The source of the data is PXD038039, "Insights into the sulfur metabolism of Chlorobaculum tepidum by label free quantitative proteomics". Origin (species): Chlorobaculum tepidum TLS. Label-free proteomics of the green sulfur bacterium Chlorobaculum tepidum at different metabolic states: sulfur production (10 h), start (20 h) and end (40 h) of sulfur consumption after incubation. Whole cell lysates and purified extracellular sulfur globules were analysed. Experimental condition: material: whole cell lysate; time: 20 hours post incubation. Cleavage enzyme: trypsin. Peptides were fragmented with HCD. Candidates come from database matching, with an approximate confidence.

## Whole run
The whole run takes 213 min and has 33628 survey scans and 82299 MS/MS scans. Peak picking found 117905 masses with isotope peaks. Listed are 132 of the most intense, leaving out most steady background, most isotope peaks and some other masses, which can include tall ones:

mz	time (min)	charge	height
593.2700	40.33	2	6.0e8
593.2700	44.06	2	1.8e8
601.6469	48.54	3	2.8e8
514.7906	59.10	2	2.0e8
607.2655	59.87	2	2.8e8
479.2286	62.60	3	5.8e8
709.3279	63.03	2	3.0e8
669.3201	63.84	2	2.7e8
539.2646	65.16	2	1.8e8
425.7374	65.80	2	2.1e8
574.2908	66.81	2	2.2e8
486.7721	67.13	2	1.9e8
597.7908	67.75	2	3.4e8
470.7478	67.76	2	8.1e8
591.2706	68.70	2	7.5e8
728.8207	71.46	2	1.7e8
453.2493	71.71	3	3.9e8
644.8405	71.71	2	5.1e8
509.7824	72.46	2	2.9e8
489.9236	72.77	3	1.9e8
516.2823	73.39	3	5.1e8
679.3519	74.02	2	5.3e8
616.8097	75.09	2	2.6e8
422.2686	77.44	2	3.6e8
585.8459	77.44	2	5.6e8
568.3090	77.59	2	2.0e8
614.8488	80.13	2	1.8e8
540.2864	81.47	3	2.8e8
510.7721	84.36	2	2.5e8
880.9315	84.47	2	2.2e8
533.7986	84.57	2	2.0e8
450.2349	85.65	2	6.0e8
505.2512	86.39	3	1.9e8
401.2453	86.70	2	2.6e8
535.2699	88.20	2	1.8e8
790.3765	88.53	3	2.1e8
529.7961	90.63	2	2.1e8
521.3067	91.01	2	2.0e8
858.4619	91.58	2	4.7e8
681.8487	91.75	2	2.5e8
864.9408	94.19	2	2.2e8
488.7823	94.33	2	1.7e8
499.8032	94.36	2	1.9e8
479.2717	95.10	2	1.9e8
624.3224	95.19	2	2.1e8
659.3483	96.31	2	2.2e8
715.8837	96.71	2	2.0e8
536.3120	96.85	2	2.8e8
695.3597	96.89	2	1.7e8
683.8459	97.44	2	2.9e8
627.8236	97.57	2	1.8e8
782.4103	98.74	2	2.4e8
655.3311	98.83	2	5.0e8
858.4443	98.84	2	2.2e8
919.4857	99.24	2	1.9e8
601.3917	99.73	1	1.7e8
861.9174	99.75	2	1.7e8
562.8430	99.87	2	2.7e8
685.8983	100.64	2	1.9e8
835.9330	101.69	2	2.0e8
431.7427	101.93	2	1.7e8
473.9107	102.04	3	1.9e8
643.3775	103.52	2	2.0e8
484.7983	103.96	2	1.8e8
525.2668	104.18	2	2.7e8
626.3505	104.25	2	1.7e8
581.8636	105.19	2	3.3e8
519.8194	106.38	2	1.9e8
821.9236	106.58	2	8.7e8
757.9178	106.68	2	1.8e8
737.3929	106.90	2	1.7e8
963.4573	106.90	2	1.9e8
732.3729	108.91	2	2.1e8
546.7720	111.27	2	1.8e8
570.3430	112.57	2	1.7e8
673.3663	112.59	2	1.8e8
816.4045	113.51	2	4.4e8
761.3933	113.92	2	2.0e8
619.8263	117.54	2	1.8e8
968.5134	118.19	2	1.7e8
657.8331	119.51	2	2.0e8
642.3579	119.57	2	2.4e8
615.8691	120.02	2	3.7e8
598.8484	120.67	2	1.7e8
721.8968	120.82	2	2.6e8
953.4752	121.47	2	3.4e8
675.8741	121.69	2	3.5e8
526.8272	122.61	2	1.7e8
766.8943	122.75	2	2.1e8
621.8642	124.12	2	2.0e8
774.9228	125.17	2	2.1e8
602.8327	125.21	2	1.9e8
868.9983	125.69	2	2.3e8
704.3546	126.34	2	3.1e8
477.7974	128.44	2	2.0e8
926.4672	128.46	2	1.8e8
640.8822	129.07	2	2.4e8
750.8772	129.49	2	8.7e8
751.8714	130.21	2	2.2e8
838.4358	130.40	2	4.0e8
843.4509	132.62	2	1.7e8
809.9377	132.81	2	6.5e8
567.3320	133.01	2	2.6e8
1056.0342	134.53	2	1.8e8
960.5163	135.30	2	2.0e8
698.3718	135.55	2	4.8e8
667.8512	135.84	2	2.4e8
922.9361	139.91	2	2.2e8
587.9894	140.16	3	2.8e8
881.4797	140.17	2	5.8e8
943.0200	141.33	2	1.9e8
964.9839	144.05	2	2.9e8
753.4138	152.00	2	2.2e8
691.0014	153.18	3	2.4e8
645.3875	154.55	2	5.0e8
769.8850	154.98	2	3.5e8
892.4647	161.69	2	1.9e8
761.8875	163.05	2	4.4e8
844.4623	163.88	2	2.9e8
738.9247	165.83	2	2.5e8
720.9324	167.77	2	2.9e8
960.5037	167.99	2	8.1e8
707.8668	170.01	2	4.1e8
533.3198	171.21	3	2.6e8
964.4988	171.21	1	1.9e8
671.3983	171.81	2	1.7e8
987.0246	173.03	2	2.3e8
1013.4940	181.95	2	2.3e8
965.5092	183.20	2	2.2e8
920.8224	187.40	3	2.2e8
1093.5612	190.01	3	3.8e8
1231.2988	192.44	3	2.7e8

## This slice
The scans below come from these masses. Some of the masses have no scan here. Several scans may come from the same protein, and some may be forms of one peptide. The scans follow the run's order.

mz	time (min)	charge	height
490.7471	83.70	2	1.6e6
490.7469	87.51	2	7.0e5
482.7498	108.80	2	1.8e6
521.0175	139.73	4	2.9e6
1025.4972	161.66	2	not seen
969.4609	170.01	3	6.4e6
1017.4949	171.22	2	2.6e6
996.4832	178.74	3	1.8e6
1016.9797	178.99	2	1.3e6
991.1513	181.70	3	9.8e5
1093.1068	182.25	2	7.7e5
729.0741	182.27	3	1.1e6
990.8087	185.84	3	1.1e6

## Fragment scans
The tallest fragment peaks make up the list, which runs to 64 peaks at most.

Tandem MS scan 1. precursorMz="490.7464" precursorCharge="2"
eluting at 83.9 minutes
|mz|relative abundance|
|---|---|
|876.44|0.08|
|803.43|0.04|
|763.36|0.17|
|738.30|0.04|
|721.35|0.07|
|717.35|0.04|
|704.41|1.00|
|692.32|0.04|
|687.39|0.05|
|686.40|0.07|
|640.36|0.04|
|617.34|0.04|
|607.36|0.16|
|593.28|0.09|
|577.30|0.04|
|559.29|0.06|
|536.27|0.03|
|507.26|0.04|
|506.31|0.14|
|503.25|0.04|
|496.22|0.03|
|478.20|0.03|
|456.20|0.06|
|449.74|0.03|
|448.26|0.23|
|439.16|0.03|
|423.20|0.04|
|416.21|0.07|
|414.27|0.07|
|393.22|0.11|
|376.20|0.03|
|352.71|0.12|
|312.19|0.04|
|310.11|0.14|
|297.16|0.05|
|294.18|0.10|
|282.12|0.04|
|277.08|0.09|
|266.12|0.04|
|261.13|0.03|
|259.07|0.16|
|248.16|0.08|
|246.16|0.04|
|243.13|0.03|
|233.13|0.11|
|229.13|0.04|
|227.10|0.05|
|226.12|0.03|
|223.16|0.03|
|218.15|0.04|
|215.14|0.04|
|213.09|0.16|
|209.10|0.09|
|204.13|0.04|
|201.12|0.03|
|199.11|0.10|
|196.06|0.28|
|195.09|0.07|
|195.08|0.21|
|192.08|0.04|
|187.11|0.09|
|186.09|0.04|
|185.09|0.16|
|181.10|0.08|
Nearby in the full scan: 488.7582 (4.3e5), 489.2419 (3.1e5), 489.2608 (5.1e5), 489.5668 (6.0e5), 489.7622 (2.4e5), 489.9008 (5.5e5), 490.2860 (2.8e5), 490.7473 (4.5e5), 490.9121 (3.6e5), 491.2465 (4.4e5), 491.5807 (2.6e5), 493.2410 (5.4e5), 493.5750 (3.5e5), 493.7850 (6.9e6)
Interpretation: EM(+15.99)PTLFAR
Probability: 99%
Protein: 3-deoxy-D-manno-octulosonate 8-phosphate phosphatase (CT0087, Q8KG81)
Ions assigned:
| m/z | ion |
|---|---|
| 213.09 | b2-CH4SO |
| 229.13 | y2-NH3 |
| 246.16 | y2 |
| 259.07 | b2-H2O |
| 277.08 | b2 |
| 294.18 | int. PTL-H2O |
| 312.19 | int. PTL |
| 352.71 | y6²⁺ |
| 376.20 | y3-NH3 |
| 393.22 | y3 |
| 506.31 | y4 |
| 607.36 | y5 |
| 686.40 | y6-H2O |
| 704.41 | y6 |

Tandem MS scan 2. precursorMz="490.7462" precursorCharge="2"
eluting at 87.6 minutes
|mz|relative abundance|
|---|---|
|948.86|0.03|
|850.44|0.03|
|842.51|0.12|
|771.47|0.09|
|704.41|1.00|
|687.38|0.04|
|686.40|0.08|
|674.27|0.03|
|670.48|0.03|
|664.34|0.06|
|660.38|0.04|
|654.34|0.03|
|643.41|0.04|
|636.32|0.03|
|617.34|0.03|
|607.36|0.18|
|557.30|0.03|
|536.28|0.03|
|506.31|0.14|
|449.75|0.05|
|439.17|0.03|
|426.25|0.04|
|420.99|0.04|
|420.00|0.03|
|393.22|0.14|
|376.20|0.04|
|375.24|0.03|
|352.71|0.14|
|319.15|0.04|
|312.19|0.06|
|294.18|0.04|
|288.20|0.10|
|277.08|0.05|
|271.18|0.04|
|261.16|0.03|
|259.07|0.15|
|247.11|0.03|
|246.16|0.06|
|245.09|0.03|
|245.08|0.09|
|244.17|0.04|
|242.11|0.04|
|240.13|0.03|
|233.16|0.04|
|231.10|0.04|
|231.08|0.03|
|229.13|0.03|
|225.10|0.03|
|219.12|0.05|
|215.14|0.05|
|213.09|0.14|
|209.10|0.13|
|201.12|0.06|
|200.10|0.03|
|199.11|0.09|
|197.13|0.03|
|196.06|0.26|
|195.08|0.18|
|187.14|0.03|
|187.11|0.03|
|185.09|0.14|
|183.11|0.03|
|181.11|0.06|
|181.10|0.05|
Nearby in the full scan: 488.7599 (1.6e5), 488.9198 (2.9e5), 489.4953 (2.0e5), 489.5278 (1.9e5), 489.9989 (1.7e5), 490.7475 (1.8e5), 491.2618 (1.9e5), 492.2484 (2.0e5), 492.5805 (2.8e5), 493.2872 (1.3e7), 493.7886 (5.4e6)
Same precursor as scan 1, but 4 min later. Shared peaks include scan 1's b2, y2, y3, y4, y5, y6 and y6²⁺.
Interpretation: EM(+15.99)PTLFAR
Probability: 99%
Protein: 3-deoxy-D-manno-octulosonate 8-phosphate phosphatase (CT0087, Q8KG81)
Ions assigned:
| m/z | ion |
|---|---|
| 181.10 | int. PT-H2O |
| 187.14 | int. TL-CO |
| 197.13 | int. TL-H2O |
| 199.11 | int. PT |
| 213.09 | b2-CH4SO |
| 215.14 | int. TL |
| 229.13 | y2-NH3 |
| 233.16 | int. LF-CO |
| 245.09 | int. M(+15.99)P |
| 246.16 | y2 |
| 259.07 | b2-H2O |
| 261.16 | int. LF |
| 277.08 | b2 |
| 294.18 | int. PTL-H2O |
| 312.19 | int. PTL |
| 352.71 | y6²⁺ |
| 376.20 | y3-NH3 |
| 393.22 | y3 |
| 506.31 | y4 |
| 607.36 | y5 |
| 686.40 | y6-H2O |
| 687.38 | y6-NH3 |
| 704.41 | y6 |

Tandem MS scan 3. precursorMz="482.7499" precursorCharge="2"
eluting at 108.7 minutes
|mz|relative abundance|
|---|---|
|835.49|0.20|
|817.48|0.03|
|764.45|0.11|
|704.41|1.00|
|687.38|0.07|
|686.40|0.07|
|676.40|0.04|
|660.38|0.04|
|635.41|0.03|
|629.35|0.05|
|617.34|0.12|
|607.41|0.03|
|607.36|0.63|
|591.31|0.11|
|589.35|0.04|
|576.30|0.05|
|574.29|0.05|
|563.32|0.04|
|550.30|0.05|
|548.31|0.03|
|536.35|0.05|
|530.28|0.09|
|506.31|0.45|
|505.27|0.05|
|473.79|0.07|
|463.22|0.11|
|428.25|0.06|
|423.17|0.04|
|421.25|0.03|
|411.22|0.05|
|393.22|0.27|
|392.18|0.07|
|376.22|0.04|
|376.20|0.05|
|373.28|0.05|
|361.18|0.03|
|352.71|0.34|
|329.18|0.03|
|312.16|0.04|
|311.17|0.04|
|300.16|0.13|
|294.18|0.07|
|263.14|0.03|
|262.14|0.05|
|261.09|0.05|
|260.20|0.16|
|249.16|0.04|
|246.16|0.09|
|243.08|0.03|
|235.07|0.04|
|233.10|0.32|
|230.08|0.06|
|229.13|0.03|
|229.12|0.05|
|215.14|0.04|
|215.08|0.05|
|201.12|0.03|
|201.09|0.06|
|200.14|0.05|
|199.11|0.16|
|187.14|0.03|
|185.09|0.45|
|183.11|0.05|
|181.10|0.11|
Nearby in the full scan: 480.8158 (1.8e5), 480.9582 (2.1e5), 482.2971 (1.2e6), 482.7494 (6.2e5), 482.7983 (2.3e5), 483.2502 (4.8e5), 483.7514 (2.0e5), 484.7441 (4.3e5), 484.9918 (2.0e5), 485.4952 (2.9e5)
Relative to scan 2, the neutral mass is about 15.99 Da lighter. Recurring here: that scan's y2, y3, y4, y5, y6 and y6²⁺. Moved by the same mass: scan 2's b2 to 261.09.
Interpretation: EMPTLFAR
Probability: 99%
Protein: 3-deoxy-D-manno-octulosonate 8-phosphate phosphatase (CT0087, Q8KG81)
Ions assigned:
| m/z | ion |
|---|---|
| 181.10 | int. PT-H2O |
| 187.14 | int. TL-CO |
| 199.11 | int. PT |
| 215.14 | int. TL |
| 229.13 | y2-NH3 |
| 233.10 | a2 |
| 243.08 | b2-H2O |
| 246.16 | y2 |
| 261.09 | b2 |
| 352.71 | y6²⁺ |
| 376.20 | y3-NH3 |
| 393.22 | y3 |
| 506.31 | y4 |
| 589.35 | y5-H2O |
| 607.36 | y5 |
| 686.40 | y6-H2O |
| 687.38 | y6-NH3 |
| 704.41 | y6 |

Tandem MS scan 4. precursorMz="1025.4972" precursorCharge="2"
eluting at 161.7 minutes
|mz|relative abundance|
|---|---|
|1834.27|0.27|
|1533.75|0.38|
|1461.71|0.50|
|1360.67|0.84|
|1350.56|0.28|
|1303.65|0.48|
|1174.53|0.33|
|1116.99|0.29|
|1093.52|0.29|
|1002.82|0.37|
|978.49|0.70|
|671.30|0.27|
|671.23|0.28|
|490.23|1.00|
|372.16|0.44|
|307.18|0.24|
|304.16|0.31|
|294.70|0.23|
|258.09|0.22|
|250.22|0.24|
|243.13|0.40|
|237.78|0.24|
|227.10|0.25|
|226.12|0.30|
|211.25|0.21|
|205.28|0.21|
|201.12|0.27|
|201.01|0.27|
Interpretation: QM(+15.99)LEATGPIDLFLDGEER
Probability: 90%
Protein: 3-deoxy-D-manno-octulosonate 8-phosphate phosphatase (CT0087, Q8KG81)
Ions assigned:
| m/z | ion |
|---|---|
| 243.13 | int. LE |
| 258.09 | b2-H2O |
| 304.16 | y2 |
| 372.16 | b3-NH3 |
| 490.23 | y4 |
| 978.49 | y8 |
| 1093.52 | y9 |
| 1303.65 | y11 |
| 1360.67 | y12 |
| 1461.71 | y13 |

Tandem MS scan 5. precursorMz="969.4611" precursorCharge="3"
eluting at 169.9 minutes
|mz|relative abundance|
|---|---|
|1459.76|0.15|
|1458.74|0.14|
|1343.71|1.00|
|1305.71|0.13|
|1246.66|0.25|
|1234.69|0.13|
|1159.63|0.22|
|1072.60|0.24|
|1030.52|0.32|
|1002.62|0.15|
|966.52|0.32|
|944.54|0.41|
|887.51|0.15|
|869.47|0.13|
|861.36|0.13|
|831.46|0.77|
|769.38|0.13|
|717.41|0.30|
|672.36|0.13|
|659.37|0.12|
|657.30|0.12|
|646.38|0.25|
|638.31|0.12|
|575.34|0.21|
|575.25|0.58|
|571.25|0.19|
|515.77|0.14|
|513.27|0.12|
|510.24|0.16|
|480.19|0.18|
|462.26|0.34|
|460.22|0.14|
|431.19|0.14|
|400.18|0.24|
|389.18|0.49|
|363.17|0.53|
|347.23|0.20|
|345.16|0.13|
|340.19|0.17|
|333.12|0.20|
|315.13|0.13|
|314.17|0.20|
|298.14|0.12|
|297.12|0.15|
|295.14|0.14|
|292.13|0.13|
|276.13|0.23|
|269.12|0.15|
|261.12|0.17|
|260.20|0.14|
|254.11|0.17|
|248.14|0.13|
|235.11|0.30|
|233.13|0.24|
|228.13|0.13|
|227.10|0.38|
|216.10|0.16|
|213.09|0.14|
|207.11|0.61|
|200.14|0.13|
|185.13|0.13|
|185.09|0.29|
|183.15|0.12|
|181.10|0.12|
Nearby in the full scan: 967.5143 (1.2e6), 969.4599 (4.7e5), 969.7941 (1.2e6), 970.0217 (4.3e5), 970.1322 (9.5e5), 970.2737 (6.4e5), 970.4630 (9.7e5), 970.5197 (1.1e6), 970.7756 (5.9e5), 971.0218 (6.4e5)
Interpretation: SFQFFGM(+15.99)QPYQADPSSQINAALDSIK
Probability: 99%
Protein: 3-deoxy-D-manno-octulosonate 8-phosphate phosphatase (CT0087, Q8KG81)
Ions assigned:
| m/z | ion |
|---|---|
| 185.09 | int. PS |
| 185.13 | int. AL |
| 200.14 | int. IN-CO |
| 207.11 | a2 |
| 213.09 | int. DP |
| 216.10 | int. SQ |
| 228.13 | int. IN |
| 233.13 | int. PY-CO |
| 235.11 | b2 |
| 248.14 | int. FQ-CO |
| 260.20 | y2 |
| 261.12 | int. PY |
| 276.13 | int. FQ |
| 292.13 | int. YQ |
| 295.14 | int. FF |
| 315.13 | int. QAD |
| 333.12 | int. GM(+15.99)Q |
| 345.16 | b3-H2O |
| 347.23 | y3 |
| 363.17 | b3 |
| 389.18 | int. QPY |
| 400.18 | int. PSSQ |
| 460.22 | int. PYQA |
| 462.26 | y4 |
| 480.19 | int. FGM(+15.99)Q |
| 510.24 | b4 |
| 513.27 | int. PSSQI |
| 575.25 | int. PYQAD |
| 575.34 | y5 |
| 646.38 | y6 |
| 657.30 | b5 |
| 672.36 | y13²⁺ |
| 717.41 | y7 |
| 831.46 | y8 |
| 861.36 | b7 |
| 944.54 | y9 |
| 1072.60 | y10 |
| 1159.63 | y11 |
| 1246.66 | y12 |
| 1343.71 | y13 |
| 1458.74 | y14 |
| 1459.76 | y14 isotope |

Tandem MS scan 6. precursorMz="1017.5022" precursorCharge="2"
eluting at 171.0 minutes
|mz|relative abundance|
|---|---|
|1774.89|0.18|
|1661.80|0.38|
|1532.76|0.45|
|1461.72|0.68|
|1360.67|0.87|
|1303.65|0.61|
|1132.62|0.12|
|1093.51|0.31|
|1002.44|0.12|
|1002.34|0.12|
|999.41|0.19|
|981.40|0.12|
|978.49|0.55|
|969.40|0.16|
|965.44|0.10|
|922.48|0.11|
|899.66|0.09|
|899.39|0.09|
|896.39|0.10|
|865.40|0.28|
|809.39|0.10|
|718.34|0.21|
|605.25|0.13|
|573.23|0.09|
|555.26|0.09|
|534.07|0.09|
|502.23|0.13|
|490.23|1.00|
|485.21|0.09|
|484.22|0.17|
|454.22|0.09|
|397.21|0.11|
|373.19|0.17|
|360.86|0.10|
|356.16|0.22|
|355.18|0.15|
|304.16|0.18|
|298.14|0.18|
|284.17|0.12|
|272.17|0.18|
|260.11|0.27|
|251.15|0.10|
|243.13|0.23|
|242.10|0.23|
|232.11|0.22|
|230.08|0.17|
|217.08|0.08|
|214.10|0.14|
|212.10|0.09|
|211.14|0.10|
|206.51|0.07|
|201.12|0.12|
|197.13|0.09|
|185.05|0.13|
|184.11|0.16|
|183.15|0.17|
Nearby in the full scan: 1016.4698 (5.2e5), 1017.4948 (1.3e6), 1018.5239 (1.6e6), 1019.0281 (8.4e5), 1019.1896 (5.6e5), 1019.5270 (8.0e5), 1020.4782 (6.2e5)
Against scan 4, the neutral mass is about 15.99 Da lighter. Shared peaks include that scan's y2, y4, y8, y9, y11, y12 and y13.
Interpretation: QMLEATGPIDLFLDGEER
Probability: 90%
Protein: 3-deoxy-D-manno-octulosonate 8-phosphate phosphatase (CT0087, Q8KG81)
Ions assigned:
| m/z | ion |
|---|---|
| 183.15 | int. PI-CO |
| 211.14 | int. PI |
| 232.11 | a2 |
| 242.10 | b2-H2O |
| 243.13 | int. LE |
| 260.11 | b2 |
| 304.16 | y2 |
| 355.18 | b3-H2O |
| 356.16 | b3-NH3 |
| 373.19 | b3 |
| 484.22 | b4-H2O |
| 485.21 | b4-NH3 |
| 490.23 | y4 |
| 502.23 | b4 |
| 555.26 | b5-H2O |
| 605.25 | y5 |
| 718.34 | y6 |
| 865.40 | y7 |
| 978.49 | y8 |
| 1093.51 | y9 |
| 1303.65 | y11 |
| 1360.67 | y12 |
| 1461.72 | y13 |
| 1532.76 | y14 |
| 1661.80 | y15 |
| 1774.89 | y16 |

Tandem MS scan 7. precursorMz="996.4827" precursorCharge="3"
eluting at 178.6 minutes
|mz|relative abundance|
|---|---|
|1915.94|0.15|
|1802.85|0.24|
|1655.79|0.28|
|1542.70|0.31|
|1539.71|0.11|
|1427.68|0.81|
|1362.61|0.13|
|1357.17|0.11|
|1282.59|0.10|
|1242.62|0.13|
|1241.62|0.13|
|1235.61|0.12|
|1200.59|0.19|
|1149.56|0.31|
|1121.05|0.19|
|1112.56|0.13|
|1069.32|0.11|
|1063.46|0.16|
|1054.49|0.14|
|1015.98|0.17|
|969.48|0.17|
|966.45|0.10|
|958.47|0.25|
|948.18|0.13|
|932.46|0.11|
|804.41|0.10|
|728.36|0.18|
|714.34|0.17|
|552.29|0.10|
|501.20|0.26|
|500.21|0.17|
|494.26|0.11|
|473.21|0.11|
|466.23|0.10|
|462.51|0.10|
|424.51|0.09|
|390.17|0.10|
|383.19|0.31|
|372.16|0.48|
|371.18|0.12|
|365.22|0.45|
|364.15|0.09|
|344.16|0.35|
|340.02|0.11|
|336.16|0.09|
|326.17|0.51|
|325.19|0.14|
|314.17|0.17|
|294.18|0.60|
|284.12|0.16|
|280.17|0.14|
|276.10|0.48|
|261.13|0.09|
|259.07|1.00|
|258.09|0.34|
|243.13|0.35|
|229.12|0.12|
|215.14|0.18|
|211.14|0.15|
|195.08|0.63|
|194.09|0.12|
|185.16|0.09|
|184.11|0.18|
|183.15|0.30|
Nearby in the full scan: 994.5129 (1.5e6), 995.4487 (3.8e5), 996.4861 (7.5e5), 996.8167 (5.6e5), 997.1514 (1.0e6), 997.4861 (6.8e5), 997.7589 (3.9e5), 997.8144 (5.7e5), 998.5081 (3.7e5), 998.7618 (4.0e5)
Compared with scan 4, this peptide measures about 937.45 Da heavier. Shifted by that mass: scan 4's y2 to 1241.62 (y10 here), y4 to 1427.68 (y12 here), y8 to 1915.94 (y16 here).
Interpretation: QM(+15.99)LEATGPIDLFLDGEERLDAYEAFK
Probability: 99%
Protein: 3-deoxy-D-manno-octulosonate 8-phosphate phosphatase (CT0087, Q8KG81)
Ions assigned:
| m/z | ion |
|---|---|
| 183.15 | int. PI-CO |
| 211.14 | int. PI |
| 215.14 | int. LE-CO |
| 229.12 | int. ID |
| 243.13 | int. LE |
| 258.09 | b2-H2O |
| 259.07 | b2-NH3 |
| 261.13 | int. M(+15.99)L |
| 276.10 | b2 |
| 294.18 | y2 |
| 314.17 | int. LEA |
| 325.19 | b3-CH4SO |
| 326.17 | int. PID |
| 364.15 | int. AYE |
| 365.22 | y3 |
| 371.18 | b3-H2O |
| 372.16 | b3-NH3 |
| 383.19 | int. GPID |
| 390.17 | int. M(+15.99)LE |
| 494.26 | y4 |
| 500.21 | b4-H2O |
| 501.20 | b4-NH3 |
| 714.34 | y12²⁺ |
| 728.36 | y6 |
| 958.47 | y16²⁺ |
| 1015.98 | y17²⁺ |
| 1054.49 | b10-H2O |
| 1121.05 | y19²⁺ |
| 1149.56 | y20²⁺ |
| 1235.61 | y22²⁺ |
| 1241.62 | y10 |
| 1242.62 | y10 isotope |
| 1427.68 | y12 |
| 1542.70 | y13 |
| 1655.79 | y14 |
| 1802.85 | y15 |
| 1915.94 | y16 |

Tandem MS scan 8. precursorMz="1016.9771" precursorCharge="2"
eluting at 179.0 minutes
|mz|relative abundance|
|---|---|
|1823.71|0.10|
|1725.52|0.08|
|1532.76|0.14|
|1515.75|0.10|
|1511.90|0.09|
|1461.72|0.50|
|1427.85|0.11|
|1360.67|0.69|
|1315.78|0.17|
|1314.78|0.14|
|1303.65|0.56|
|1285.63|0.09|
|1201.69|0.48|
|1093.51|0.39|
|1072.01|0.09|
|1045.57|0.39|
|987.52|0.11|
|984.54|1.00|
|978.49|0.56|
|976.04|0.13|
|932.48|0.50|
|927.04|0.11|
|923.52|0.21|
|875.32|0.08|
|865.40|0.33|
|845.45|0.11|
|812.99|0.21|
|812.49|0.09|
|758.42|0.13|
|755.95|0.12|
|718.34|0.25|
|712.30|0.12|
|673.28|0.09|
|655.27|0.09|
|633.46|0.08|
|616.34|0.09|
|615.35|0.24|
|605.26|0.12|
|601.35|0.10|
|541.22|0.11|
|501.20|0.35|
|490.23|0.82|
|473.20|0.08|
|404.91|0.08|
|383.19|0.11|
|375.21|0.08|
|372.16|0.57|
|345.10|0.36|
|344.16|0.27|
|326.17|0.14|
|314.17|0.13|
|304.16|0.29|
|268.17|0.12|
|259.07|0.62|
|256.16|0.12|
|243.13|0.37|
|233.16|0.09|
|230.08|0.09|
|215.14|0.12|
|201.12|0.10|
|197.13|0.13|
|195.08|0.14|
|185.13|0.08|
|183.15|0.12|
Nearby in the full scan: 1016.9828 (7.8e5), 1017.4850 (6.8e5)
Relative to scan 4, this peptide measures about 17.04 Da lighter. The peaks in common include that scan's y2, y4, y8, y9, y11, y12 and y13.
Interpretation: (-17.03)-QM(+15.99)LEATGPIDLFLDGEER
Probability: 99%
Protein: 3-deoxy-D-manno-octulosonate 8-phosphate phosphatase (CT0087, Q8KG81)
Ions assigned:
| m/z | ion |
|---|---|
| 195.08 | b2-CH4SO |
| 215.14 | int. LE-CO |
| 243.13 | int. LE |
| 259.07 | b2 |
| 268.17 | int. GPI |
| 304.16 | y2 |
| 314.17 | int. LEA |
| 326.17 | int. PID |
| 344.16 | a3 |
| 372.16 | b3 |
| 383.19 | int. GPID |
| 473.20 | y4-NH3 |
| 490.23 | y4 |
| 501.20 | b4 |
| 605.26 | y5 |
| 655.27 | b6-H2O |
| 673.28 | b6 |
| 712.30 | b7-H2O |
| 718.34 | y6 |
| 865.40 | y7 |
| 978.49 | y8 |
| 1093.51 | y9 |
| 1303.65 | y11 |
| 1360.67 | y12 |
| 1461.72 | y13 |
| 1532.76 | y14 |

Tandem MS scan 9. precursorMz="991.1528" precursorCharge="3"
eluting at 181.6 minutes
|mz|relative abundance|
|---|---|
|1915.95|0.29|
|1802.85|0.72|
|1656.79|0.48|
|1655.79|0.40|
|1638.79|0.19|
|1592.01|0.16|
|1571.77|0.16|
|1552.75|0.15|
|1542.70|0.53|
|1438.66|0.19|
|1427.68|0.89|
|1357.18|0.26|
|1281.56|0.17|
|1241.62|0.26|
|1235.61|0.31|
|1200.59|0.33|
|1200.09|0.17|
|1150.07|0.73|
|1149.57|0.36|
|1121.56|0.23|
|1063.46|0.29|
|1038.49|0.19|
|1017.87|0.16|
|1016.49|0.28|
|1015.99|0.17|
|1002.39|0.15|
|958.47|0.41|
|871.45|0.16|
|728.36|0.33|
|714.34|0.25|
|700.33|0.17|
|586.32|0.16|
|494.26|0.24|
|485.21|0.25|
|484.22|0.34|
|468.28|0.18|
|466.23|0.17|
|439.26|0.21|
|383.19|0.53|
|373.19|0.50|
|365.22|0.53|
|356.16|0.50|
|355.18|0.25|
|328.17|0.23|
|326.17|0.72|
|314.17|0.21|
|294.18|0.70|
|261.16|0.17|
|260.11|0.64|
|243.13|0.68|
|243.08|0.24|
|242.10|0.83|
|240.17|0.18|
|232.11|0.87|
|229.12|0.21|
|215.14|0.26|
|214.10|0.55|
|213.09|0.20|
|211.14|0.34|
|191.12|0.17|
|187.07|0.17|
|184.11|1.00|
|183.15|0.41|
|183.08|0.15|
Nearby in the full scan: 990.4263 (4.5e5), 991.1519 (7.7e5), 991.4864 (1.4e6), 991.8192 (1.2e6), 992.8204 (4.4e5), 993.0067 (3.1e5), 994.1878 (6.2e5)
Compared with scan 7, this peptide measures about 15.99 Da lighter. Shared peaks include scan 7's y13, y14, y15, y16, y16²⁺, y17²⁺, y20²⁺ and y22²⁺. Moved by the same mass: that scan's b2 to 260.11.
Interpretation: QMLEATGPIDLFLDGEERLDAYEAFK
Probability: 99%
Protein: 3-deoxy-D-manno-octulosonate 8-phosphate phosphatase (CT0087, Q8KG81)
Ions assigned:
| m/z | ion |
|---|---|
| 183.15 | int. PI-CO |
| 187.07 | int. GE |
| 211.14 | int. PI |
| 215.14 | int. LE-CO |
| 229.12 | int. ID |
| 232.11 | a2 |
| 242.10 | b2-H2O |
| 243.08 | b2-NH3 |
| 243.13 | int. LE |
| 260.11 | b2 |
| 261.16 | int. LF |
| 294.18 | y2 |
| 314.17 | int. LEA |
| 326.17 | int. PID |
| 355.18 | b3-H2O |
| 356.16 | b3-NH3 |
| 365.22 | y3 |
| 373.19 | b3 |
| 383.19 | int. GPID |
| 439.26 | int. PIDL |
| 484.22 | b4-H2O |
| 485.21 | b4-NH3 |
| 494.26 | y4 |
| 586.32 | int. PIDLF |
| 714.34 | y12²⁺ |
| 728.36 | y6 |
| 958.47 | y16²⁺ |
| 1015.99 | y17²⁺ |
| 1016.49 | y17²⁺ isotope |
| 1038.49 | b10-H2O |
| 1149.57 | y20²⁺ |
| 1150.07 | y20²⁺ isotope |
| 1200.09 | y21²⁺ |
| 1200.59 | y21²⁺ isotope |
| 1235.61 | y22²⁺ |
| 1241.62 | y10 |
| 1427.68 | y12 |
| 1542.70 | y13 |
| 1655.79 | y14 |
| 1656.79 | y14 isotope |
| 1802.85 | y15 |
| 1915.95 | y16 |

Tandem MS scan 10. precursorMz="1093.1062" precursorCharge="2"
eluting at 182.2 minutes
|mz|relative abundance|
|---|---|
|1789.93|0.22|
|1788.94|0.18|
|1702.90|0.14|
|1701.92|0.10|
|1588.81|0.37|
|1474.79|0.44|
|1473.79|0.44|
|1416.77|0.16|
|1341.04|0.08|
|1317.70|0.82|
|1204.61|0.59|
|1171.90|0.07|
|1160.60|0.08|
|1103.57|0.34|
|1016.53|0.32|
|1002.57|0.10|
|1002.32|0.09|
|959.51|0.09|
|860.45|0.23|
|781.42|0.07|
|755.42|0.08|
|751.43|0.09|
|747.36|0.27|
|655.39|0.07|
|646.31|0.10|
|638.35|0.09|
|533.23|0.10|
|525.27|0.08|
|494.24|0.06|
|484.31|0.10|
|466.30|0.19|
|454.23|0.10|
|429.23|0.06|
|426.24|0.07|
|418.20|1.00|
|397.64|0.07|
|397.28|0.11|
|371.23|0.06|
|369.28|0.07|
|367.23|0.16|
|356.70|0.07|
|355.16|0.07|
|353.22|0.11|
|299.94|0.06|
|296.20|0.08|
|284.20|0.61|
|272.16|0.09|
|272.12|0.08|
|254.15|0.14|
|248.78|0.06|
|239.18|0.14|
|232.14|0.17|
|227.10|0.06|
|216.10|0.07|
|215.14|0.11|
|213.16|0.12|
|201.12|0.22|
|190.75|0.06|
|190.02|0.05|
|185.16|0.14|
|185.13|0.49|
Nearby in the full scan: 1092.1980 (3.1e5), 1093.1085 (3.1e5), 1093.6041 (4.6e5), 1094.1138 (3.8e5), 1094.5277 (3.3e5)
Interpretation: ALVISLDGVLTSGVITLDGEGR
Probability: 99%
Protein: 3-deoxy-D-manno-octulosonate 8-phosphate phosphatase (CT0087, Q8KG81)
Ions assigned:
| m/z | ion |
|---|---|
| 185.13 | b2 |
| 185.16 | int. LV-CO |
| 201.12 | int. IS |
| 213.16 | int. LV |
| 215.14 | int. LT |
| 232.14 | y2 |
| 272.12 | int. DGV |
| 284.20 | b3 |
| 369.28 | a4 |
| 371.23 | int. GVLT |
| 397.28 | b4 |
| 418.20 | y4 |
| 429.23 | int. ISLD |
| 466.30 | b5-H2O |
| 484.31 | b5 |
| 533.23 | y5 |
| 646.31 | y6 |
| 747.36 | y7 |
| 751.43 | b8-H2O |
| 860.45 | y8 |
| 959.51 | y9 |
| 1016.53 | y10 |
| 1103.57 | y11 |
| 1204.61 | y12 |
| 1317.70 | y13 |
| 1416.77 | y14 |
| 1473.79 | y15 |
| 1474.79 | y15 isotope |
| 1588.81 | y16 |
| 1788.94 | y18 |
| 1789.93 | y18 isotope |

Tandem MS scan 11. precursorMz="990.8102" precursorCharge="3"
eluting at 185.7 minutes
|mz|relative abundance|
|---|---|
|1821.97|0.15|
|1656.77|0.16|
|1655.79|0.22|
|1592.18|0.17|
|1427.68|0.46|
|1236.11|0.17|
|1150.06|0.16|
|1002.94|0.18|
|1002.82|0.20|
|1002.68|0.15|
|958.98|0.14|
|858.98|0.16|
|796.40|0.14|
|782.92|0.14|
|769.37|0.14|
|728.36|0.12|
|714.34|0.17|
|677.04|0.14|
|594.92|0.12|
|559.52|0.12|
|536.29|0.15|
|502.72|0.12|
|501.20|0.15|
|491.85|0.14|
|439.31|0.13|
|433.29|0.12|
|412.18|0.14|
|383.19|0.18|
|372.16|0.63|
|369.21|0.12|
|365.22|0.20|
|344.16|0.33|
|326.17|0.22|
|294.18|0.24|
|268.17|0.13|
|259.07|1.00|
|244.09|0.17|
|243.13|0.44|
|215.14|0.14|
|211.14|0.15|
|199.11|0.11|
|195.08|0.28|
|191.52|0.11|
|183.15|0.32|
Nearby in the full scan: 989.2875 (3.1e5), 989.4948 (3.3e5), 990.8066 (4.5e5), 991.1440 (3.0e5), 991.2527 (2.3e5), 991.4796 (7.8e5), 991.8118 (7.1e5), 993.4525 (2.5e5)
Against scan 7, this peptide measures about 17.02 Da lighter. Recurring here: that scan's y2, y3, y6, y12, y12²⁺ and y14.
Interpretation: (-17.03)-QM(+15.99)LEATGPIDLFLDGEERLDAYEAFK
Probability: 90%
Protein: 3-deoxy-D-manno-octulosonate 8-phosphate phosphatase (CT0087, Q8KG81)
Ions assigned:
| m/z | ion |
|---|---|
| 195.08 | b2-CH4SO |
| 259.07 | b2 |
| 268.17 | int. GPI |
| 294.18 | y2 |
| 326.17 | int. PID |
| 344.16 | a3 |
| 365.22 | y3 |
| 369.21 | int. TGPI |
| 372.16 | b3 |
| 383.19 | int. GPID |
| 501.20 | b4 |
| 714.34 | y12²⁺ |
| 728.36 | y6 |
| 1427.68 | y12 |
| 1655.79 | y14 |

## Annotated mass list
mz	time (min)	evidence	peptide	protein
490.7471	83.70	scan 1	EM(+15.99)PTLFAR	3-deoxy-D-manno-octulosonate 8-phosphate phosphatase (Q8KG81)
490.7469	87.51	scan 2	EM(+15.99)PTLFAR	3-deoxy-D-manno-octulosonate 8-phosphate phosphatase (Q8KG81)
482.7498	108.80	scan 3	EMPTLFAR	3-deoxy-D-manno-octulosonate 8-phosphate phosphatase (Q8KG81)
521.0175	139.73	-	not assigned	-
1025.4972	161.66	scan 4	QM(+15.99)LEATGPIDLFLDGEER	3-deoxy-D-manno-octulosonate 8-phosphate phosphatase (Q8KG81)
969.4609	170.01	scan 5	SFQFFGM(+15.99)QPYQADPSSQINAALDSIK	3-deoxy-D-manno-octulosonate 8-phosphate phosphatase (Q8KG81)
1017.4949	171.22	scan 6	QMLEATGPIDLFLDGEER	3-deoxy-D-manno-octulosonate 8-phosphate phosphatase (Q8KG81)
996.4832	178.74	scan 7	QM(+15.99)LEATGPIDLFLDGEERLDAYEAFK	3-deoxy-D-manno-octulosonate 8-phosphate phosphatase (Q8KG81)
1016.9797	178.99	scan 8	(-17.03)-QM(+15.99)LEATGPIDLFLDGEER	3-deoxy-D-manno-octulosonate 8-phosphate phosphatase (Q8KG81)
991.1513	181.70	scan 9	QMLEATGPIDLFLDGEERLDAYEAFK	3-deoxy-D-manno-octulosonate 8-phosphate phosphatase (Q8KG81)
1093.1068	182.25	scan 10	ALVISLDGVLTSGVITLDGEGR	3-deoxy-D-manno-octulosonate 8-phosphate phosphatase (Q8KG81)
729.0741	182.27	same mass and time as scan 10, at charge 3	ALVISLDGVLTSGVITLDGEGR	3-deoxy-D-manno-octulosonate 8-phosphate phosphatase (Q8KG81)
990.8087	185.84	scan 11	(-17.03)-QM(+15.99)LEATGPIDLFLDGEERLDAYEAFK	3-deoxy-D-manno-octulosonate 8-phosphate phosphatase (Q8KG81)

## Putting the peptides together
- Scans 1, 2, 3, 4, 5, 6, 7, 8, 9, 10 and 11: 5 peptides of 3-deoxy-D-manno-octulosonate 8-phosphate phosphatase (CT0087, Q8KG81). These scans cover residues 3-58 and 86-111 of its 190 residues.